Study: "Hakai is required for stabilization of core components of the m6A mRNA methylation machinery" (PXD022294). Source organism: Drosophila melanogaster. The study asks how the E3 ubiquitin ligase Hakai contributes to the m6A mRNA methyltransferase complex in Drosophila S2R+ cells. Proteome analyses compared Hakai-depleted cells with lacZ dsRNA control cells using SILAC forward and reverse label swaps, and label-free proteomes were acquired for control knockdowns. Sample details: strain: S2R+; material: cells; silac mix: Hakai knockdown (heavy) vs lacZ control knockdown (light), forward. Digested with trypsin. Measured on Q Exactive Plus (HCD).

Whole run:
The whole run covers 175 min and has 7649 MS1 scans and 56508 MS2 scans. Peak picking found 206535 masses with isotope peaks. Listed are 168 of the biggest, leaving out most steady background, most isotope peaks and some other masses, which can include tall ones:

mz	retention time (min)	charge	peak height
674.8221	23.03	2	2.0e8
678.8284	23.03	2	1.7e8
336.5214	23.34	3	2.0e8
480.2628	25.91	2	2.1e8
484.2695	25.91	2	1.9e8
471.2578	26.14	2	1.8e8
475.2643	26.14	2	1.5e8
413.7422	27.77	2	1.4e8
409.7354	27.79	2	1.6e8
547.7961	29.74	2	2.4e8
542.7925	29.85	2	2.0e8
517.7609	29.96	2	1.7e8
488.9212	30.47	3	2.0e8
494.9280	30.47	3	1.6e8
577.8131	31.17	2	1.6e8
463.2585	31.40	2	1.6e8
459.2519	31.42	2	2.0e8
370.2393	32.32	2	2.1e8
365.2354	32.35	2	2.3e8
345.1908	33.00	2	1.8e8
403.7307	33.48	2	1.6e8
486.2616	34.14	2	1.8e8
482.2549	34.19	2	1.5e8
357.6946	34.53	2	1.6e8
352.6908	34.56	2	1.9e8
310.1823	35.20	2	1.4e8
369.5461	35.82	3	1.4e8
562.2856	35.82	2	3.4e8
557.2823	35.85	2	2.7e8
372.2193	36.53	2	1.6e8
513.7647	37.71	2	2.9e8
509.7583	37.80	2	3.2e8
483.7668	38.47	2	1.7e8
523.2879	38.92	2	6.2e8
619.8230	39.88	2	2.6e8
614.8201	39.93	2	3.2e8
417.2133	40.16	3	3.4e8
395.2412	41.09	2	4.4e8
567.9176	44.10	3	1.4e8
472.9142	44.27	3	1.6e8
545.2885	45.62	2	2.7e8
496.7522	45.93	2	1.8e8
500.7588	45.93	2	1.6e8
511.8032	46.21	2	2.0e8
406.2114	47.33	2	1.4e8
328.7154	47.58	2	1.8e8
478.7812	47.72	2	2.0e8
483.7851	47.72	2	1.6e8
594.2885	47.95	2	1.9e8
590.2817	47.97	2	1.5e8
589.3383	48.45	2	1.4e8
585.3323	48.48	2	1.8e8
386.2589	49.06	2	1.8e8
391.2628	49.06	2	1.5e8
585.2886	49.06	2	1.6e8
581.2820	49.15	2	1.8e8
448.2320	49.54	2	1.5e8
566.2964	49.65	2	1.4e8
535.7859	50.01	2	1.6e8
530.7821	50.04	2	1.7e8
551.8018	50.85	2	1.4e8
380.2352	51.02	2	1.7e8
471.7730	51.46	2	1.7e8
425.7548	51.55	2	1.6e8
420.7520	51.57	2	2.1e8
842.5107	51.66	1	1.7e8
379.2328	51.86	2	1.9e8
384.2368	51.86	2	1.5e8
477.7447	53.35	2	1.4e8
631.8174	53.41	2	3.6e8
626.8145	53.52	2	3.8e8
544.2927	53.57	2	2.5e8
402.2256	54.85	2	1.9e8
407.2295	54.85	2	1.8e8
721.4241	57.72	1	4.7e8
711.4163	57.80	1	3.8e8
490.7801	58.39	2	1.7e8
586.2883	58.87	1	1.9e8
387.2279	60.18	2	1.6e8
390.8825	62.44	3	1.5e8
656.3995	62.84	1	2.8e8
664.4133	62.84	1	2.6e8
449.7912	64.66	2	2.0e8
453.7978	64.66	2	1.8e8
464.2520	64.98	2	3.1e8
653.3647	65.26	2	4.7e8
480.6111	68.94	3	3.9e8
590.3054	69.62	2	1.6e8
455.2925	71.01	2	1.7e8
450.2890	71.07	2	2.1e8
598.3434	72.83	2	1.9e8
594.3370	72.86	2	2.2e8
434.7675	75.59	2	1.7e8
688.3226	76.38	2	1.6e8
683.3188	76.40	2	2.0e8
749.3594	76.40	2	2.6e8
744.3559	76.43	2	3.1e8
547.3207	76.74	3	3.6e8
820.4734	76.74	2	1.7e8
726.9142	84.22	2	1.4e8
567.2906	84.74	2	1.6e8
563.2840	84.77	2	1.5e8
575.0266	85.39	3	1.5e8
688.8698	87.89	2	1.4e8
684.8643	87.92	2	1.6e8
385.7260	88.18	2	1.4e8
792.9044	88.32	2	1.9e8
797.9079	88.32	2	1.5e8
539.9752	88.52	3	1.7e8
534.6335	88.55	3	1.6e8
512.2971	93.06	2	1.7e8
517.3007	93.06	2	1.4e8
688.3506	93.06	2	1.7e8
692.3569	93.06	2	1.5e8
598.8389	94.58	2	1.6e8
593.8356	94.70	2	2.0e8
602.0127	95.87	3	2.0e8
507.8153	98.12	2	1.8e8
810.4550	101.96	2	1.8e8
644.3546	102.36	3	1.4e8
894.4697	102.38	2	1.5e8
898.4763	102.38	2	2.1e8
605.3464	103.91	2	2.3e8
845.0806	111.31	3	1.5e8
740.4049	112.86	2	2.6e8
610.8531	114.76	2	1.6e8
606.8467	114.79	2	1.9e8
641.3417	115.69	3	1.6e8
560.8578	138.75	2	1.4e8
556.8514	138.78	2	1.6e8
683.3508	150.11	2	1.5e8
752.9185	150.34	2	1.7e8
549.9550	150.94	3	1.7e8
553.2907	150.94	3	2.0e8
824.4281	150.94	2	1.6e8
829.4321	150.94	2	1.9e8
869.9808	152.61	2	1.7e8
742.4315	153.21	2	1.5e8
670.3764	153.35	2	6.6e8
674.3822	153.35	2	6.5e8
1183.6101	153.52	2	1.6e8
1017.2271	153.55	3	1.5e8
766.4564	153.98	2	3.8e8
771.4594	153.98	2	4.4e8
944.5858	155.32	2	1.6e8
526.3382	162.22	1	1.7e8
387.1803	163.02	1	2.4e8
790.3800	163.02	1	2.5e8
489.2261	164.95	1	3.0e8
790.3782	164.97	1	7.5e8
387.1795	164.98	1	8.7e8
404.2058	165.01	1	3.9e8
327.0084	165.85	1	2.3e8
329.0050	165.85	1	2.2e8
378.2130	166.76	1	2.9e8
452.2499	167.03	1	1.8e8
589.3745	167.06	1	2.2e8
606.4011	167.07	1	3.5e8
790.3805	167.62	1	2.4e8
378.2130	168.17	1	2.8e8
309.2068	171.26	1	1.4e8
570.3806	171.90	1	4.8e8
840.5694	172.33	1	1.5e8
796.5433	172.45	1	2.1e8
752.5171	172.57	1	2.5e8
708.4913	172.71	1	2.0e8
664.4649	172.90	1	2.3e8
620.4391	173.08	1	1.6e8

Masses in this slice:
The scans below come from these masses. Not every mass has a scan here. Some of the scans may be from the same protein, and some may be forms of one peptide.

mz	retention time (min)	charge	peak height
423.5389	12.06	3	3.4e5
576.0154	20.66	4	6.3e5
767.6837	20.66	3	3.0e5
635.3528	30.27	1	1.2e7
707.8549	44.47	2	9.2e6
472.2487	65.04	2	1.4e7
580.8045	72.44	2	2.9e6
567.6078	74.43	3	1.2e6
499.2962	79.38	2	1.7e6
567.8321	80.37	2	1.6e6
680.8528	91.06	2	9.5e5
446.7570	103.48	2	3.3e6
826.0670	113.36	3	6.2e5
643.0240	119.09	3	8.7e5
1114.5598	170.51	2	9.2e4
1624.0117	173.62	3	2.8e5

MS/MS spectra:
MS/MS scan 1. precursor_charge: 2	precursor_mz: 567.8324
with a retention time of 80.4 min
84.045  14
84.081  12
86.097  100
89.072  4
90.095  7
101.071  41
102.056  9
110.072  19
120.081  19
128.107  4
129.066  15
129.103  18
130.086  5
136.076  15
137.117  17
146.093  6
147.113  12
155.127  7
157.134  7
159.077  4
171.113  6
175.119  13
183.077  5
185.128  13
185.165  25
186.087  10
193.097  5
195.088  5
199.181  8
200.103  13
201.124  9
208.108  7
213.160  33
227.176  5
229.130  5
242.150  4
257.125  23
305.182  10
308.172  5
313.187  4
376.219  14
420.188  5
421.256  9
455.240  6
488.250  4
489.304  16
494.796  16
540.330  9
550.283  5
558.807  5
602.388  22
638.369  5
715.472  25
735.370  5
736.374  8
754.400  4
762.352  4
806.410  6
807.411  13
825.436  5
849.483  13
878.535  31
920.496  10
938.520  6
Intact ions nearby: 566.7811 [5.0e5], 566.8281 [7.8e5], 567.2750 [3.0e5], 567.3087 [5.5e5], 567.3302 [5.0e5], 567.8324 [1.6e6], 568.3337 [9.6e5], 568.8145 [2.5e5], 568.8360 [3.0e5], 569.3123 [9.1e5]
Assigned peaks: imm. Q-NH3 84.045 | imm. K-NH3 84.081 | imm. L/I 86.097 | a2 101.071 | b2 129.066 | y1-H2O 129.103 | y1-NH3 130.086 | imm. Y 136.076 | y1 147.113 | int LA-CO 157.134 | int GT 159.077 | int LA 185.128 | int GQ 186.087 | int LL-CO 199.181 | int LL 227.176 | a3 229.130 | int LAG 242.150 | b3 257.125 | y3 305.182 | y4 376.219 | b4 420.188 | y5 489.304 | y9-H2O(2+) 494.796 | y6 602.388 | y7 715.472 | y8 878.535
Suggested sequence: AGQYLLLAGTK
Confidence: secure

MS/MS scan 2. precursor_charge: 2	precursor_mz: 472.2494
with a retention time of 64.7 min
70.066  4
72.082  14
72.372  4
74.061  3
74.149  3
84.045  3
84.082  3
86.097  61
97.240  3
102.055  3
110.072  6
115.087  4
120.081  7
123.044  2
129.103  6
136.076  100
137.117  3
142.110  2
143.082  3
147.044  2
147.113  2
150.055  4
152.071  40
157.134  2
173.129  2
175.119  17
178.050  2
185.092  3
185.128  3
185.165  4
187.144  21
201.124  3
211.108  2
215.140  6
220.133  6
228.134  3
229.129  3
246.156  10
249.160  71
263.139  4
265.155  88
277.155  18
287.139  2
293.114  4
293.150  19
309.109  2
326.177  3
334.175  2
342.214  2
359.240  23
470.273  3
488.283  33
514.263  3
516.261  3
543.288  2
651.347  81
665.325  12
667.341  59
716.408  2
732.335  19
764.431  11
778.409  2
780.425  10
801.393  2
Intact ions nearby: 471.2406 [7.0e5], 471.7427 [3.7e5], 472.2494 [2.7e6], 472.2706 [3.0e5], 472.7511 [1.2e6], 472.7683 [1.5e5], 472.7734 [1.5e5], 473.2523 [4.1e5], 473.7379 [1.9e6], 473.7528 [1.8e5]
Assigned peaks: no assignments
Suggested sequence: no confident match

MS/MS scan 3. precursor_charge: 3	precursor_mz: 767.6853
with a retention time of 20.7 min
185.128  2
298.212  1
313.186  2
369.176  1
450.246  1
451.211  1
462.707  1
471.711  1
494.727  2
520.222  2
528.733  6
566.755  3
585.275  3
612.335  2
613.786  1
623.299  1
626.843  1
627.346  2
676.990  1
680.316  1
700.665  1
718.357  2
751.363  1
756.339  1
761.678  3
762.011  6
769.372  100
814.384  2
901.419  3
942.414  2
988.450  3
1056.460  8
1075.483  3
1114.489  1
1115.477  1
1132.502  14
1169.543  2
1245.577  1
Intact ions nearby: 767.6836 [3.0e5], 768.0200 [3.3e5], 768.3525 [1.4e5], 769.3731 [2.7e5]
Assigned peaks: y1 185.128 | y2 313.186 | b3 369.176 | y3 450.246 | y7(2+) 451.211 | b9-H2O(2+) 462.707 | b9(2+) 471.711 | y8(2+) 494.727 | b10-NH3(2+) 520.222 | b10(2+) 528.733 | y10(2+) 566.755 | b11(2+) 585.275 | b12(2+) 613.786 | y11(2+) 623.299 | y12(2+) 680.316 | p-H2O(3+) 761.678 | p-NH3(3+) 762.011 | y6 814.384 | y7 901.419 | b9 942.414 | y8 988.450 | b10 1056.460 | y9 1075.483 | y10-H2O 1114.489 | y10-NH3 1115.477 | y10 1132.502 | b11 1169.543 | y11 1245.577
Suggested sequence: SDR(+10.01)PSSSSQNIGSSSSNYHQR(+10.01)
Confidence: secure

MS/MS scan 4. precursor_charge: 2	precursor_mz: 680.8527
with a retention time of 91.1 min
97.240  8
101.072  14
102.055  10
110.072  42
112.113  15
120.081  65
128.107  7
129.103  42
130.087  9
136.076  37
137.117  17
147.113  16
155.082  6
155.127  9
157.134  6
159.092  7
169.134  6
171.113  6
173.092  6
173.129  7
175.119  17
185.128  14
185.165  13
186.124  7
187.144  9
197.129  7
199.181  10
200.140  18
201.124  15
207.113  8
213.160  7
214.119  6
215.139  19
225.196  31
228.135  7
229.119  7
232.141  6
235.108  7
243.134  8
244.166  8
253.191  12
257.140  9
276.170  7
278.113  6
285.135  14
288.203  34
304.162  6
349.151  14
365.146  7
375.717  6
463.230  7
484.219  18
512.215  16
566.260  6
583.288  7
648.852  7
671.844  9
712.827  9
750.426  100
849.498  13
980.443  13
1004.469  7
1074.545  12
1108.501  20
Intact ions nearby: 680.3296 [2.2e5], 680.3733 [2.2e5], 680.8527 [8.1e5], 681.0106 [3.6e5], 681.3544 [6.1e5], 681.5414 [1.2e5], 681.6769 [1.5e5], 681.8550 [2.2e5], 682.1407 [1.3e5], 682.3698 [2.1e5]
Assigned peaks: imm. H 110.072 | imm. F 120.081 | imm. Y 136.076 | int VP-CO 169.134 | y1 175.119 | int VP 197.129 | int LD-CO 201.124 | a2 207.113 | int LD 229.119 | b2 235.108 | int NY 278.113 | y2 288.203 | b3 349.151 | int SNY 365.146 | y6(2+) 375.717 | int PHLD 463.230 | a4 484.219 | b4 512.215 | p-H2O(2+) 671.844 | y6 750.426 | y7 849.498
Suggested sequence: FSNYVPHLDLR
Confidence: secure

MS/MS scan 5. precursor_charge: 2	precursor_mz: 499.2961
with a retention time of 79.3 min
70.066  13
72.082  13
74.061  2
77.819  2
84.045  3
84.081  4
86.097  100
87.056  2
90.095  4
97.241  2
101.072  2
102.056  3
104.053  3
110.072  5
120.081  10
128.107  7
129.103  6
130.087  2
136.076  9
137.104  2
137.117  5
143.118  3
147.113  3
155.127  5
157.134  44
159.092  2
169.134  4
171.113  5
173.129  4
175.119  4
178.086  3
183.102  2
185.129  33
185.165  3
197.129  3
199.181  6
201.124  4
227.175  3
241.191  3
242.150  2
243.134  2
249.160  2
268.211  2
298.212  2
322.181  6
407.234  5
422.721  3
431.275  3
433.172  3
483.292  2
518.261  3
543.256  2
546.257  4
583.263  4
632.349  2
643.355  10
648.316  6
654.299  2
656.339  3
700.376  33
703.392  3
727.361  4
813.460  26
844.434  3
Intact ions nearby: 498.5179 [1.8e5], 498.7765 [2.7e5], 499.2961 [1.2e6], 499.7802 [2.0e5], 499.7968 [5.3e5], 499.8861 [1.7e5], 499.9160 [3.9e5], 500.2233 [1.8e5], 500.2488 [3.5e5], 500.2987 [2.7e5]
Assigned peaks: imm. P 70.066 | imm. L/I 86.097 | imm. Y 136.076 | y1-H2O 137.117 | int IG-CO 143.118 | y1 155.127 | a2 157.134 | int IG 171.113 | b2 185.129 | int LI-CO 199.181 | int LI 227.175 | y2 268.211 | b3 298.212 | y5(2+) 322.181 | y7(2+) 407.234 | y3 431.275 | int GPDY 433.172 | y5 643.355 | y6 700.376 | y7 813.460
Suggested sequence: ALIGPDYIK(+8.01)
Confidence: secure

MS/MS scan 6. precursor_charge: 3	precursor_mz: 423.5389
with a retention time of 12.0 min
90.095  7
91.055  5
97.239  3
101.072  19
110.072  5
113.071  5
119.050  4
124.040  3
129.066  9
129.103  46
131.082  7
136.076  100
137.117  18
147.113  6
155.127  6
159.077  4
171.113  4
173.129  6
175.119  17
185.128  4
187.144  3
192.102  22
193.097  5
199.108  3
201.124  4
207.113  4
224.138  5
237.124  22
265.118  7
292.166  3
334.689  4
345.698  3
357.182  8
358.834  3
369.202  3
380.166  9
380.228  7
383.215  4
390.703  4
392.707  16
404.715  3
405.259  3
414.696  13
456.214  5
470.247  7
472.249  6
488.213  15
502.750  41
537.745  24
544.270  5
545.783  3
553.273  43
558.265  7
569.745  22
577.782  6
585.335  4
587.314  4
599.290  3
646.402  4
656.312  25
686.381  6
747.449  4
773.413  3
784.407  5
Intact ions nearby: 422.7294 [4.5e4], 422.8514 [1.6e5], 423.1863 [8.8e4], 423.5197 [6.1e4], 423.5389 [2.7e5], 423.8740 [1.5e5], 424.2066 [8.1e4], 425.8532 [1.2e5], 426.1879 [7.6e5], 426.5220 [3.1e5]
Assigned peaks: imm. H 110.072 | int TG-CO 131.082 | imm. Y 136.076 | int TG 159.077 | y1 175.119 | a2 237.124 | b2 265.118 | int YK 292.166 | y3 383.215 | y7(2+) 392.707 | y4 470.247 | y9(2+) 502.750 | y10-H2O(2+) 544.270 | y10(2+) 553.273 | y5 599.290 | y6 656.312 | y7 784.407
Suggested sequence: YTGYKGESAHR
Confidence: secure

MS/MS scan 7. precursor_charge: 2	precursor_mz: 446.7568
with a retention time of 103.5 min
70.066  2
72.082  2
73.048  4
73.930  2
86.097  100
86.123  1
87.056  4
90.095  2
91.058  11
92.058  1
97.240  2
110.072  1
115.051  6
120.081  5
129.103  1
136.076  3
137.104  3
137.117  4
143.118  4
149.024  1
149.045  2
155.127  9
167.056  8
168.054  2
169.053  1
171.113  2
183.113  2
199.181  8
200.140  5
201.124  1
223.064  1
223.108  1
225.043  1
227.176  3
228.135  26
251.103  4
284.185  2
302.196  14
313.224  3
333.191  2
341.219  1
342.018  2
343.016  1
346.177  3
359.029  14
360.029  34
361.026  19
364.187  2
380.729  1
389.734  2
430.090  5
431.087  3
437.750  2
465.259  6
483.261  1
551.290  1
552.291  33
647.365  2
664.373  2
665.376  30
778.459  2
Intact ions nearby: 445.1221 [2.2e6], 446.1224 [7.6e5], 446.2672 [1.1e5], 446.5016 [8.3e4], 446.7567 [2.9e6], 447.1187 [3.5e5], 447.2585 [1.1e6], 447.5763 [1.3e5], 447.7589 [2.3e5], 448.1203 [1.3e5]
Assigned peaks: no assignments
Suggested sequence: unknown

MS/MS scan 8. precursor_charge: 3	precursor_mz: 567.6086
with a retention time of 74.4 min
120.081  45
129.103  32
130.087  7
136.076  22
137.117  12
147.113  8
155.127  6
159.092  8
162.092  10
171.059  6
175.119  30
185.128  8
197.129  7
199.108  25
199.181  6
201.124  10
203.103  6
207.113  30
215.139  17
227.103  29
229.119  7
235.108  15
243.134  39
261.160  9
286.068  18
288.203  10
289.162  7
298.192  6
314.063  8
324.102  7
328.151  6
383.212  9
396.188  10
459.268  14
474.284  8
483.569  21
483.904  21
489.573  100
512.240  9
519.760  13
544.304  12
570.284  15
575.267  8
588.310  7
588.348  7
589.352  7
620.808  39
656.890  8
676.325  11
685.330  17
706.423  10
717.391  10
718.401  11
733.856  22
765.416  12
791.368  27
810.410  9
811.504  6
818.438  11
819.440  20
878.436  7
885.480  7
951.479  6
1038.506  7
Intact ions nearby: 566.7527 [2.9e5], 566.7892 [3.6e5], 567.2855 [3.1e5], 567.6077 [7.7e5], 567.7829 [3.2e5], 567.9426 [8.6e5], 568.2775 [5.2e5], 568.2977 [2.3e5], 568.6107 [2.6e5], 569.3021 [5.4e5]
Assigned peaks: imm. F 120.081 | imm. W 159.092 | y1 175.119 | a2 207.113 | b2 235.108 | y2 288.203 | int PET 328.151 | y6(2+) 383.212 | y3 474.284 | y13(3+) 489.573 | y9(2+) 519.760 | y10(2+) 570.284 | y11(2+) 620.808 | y12-H2O(2+) 676.325 | y12(2+) 685.330 | y13(2+) 733.856 | y6 765.416 | y8 951.479 | y9 1038.506
Suggested sequence: FSPETTSGEGPHWLR
Confidence: secure

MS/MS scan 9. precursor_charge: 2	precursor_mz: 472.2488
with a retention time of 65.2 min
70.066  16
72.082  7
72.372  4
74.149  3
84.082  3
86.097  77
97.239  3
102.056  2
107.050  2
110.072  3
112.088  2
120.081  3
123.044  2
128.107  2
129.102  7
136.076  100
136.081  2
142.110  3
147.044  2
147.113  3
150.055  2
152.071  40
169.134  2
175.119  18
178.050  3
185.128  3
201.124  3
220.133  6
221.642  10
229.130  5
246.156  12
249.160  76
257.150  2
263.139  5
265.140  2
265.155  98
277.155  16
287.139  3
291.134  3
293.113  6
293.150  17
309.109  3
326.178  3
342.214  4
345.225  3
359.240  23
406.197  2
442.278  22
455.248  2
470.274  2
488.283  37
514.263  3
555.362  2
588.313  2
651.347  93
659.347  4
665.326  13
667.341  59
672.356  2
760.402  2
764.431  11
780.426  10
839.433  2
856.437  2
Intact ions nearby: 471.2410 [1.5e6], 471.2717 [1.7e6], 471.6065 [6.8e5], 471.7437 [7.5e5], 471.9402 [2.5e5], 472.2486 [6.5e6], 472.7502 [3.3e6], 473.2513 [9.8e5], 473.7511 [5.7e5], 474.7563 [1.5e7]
Assigned peaks: no assignments
Suggested sequence: unidentified
Some peaks fit a peptide that may have been co-isolated: VKISEDPSLPVAR, charge 3, m/z 470.94; its peaks: y1 175.119 | y2 246.156 | y3 345.225 | y4 442.278 | y5 555.362 | b6 672.356 | b8 856.437

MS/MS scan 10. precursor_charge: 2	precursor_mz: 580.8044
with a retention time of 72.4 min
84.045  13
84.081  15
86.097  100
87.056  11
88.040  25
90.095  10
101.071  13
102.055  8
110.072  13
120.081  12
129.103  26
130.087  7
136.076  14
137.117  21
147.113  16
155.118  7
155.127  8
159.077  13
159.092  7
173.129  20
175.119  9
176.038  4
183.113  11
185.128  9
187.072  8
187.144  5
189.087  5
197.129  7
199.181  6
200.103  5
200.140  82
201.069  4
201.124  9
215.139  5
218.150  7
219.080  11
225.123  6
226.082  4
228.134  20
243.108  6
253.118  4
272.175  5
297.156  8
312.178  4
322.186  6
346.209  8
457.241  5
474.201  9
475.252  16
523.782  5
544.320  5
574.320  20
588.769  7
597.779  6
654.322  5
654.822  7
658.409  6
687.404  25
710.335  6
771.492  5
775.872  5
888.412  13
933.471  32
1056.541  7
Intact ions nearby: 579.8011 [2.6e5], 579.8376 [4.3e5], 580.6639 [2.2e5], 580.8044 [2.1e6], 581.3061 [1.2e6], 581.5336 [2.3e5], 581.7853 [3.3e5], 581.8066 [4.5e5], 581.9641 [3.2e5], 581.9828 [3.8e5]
Assigned peaks: no assignments
Suggested sequence: unknown

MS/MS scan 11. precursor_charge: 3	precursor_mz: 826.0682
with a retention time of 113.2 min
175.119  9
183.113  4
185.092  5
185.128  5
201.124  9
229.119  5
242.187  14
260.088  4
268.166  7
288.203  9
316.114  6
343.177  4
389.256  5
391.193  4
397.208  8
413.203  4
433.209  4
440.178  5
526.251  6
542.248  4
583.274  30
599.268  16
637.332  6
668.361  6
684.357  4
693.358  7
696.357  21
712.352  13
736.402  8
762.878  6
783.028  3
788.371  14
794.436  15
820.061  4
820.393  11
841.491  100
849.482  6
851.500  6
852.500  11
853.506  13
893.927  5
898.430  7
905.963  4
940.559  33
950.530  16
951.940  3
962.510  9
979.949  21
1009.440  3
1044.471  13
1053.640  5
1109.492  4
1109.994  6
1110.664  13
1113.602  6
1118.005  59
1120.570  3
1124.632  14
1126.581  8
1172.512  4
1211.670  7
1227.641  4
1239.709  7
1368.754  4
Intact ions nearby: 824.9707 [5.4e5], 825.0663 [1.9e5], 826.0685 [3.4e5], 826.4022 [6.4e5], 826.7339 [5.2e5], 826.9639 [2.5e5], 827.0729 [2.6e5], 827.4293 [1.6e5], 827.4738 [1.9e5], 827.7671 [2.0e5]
Assigned peaks: y1 175.119 | b2 242.187 | y2 288.203 | b3 389.256 | y5 693.358 | y12(2+) 762.878 | y19(3+) 788.371 | p-H2O(3+) 820.061 | y13(2+) 820.393 | y14(2+) 893.927 | y16(2+) 979.949 | y17(2+) 1044.471 | y18-NH3(2+) 1109.492 | y18-NH3(2+)+i 1109.994 | y18(2+) 1118.005 | y9 1120.570
Suggested sequence: IKFEGDFDFEQANNKFEELR
Confidence: secure

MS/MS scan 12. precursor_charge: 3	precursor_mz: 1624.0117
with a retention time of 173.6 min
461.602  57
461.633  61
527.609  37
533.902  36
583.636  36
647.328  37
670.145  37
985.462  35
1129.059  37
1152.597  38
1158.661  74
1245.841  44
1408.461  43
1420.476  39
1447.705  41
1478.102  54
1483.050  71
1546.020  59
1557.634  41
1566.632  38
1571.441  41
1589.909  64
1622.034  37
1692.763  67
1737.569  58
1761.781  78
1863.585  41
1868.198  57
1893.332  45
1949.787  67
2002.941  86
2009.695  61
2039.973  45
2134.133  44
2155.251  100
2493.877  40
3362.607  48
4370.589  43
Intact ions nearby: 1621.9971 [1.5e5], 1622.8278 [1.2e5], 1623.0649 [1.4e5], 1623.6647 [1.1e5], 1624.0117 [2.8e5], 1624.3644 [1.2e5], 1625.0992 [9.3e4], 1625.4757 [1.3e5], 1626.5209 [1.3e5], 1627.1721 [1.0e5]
Assigned peaks: no assignments
Suggested sequence: no peptide assigned

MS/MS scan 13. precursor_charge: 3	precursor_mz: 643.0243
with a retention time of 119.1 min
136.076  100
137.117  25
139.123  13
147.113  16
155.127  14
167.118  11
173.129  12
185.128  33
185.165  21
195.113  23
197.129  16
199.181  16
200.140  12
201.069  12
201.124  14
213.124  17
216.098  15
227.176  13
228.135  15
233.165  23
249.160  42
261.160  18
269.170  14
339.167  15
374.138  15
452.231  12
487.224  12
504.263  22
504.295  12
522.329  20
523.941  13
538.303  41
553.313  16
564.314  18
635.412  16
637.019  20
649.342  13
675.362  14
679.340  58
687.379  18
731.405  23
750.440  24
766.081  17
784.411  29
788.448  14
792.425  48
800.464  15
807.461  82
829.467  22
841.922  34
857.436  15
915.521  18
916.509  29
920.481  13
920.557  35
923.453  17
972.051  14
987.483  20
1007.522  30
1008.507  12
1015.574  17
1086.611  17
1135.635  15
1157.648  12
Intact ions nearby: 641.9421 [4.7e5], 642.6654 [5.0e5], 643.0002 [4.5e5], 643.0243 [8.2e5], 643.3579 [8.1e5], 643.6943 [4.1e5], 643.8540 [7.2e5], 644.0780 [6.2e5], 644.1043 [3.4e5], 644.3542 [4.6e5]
Assigned peaks: a1 139.123 | y1-H2O 167.118 | y1 185.128 | y7-NH3(2+) 452.231 | y8(2+) 504.263 | b9(2+) 504.295 | b4 522.329 | y4 564.314 | b5 635.412 | p-H2O(3+) 637.019 | y5 679.340 | b6 750.440 | y6 792.425 | b7 807.461 | y7 920.481 | y8 1007.522 | b10 1135.635
Suggested sequence: R(+10.01)LEIIDGLSQLDEHIR(+10.01)
Confidence: secure

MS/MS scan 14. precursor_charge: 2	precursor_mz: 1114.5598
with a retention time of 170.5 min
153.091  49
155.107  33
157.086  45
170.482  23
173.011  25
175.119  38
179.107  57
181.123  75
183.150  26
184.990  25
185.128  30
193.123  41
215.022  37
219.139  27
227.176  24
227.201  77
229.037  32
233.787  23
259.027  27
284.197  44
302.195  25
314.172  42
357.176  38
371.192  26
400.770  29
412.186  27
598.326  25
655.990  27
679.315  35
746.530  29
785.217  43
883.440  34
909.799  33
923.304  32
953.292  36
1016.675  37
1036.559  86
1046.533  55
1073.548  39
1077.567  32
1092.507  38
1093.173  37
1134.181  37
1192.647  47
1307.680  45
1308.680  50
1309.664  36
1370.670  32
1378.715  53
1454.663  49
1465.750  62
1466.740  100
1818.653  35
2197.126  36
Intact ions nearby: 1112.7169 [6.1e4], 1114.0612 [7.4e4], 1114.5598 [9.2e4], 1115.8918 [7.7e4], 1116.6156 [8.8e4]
Assigned peaks: no assignments
Suggested sequence: no confident match

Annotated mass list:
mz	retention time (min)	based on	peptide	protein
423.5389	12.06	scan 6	YTGYKGESAHR	Ero1L
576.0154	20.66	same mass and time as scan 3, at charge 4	SDR(+10.01)PSSSSQNIGSSSSNYHQR(+10.01)	Ciz1
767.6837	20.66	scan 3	SDR(+10.01)PSSSSQNIGSSSSNYHQR(+10.01)	Ciz1
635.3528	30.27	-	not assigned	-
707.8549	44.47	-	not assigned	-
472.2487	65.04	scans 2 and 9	not assigned	-
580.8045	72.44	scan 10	not assigned	-
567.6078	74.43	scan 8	FSPETTSGEGPHWLR	Ero1L
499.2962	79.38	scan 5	ALIGPDYIK(+8.01)	Ciz1
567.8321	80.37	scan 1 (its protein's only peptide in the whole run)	AGQYLLLAGTK	RE71821p (A9UNI3) (rests on one peptide)
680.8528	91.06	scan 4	FSNYVPHLDLR	Ero1L
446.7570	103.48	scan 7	not assigned	-
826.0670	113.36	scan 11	IKFEGDFDFEQANNKFEELR	tral
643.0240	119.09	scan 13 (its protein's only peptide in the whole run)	R(+10.01)LEIIDGLSQLDEHIR(+10.01)	Gfat2 (rests on one peptide)
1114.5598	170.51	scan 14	not assigned	-
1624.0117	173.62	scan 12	not assigned	-

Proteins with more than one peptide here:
- Scans 3 and 5: 2 peptides of Ciz1 zinc finger protein, isoform A (Ciz1, Q9VT61). These scans cover residues 128-148 and 659-667 of its 919 residues.
- Scans 4, 6 and 8: 3 peptides of Ero1-like protein (Ero1L, Q9V3A6). These scans cover residues 207-217, 238-248 and 302-316 of its 483 residues.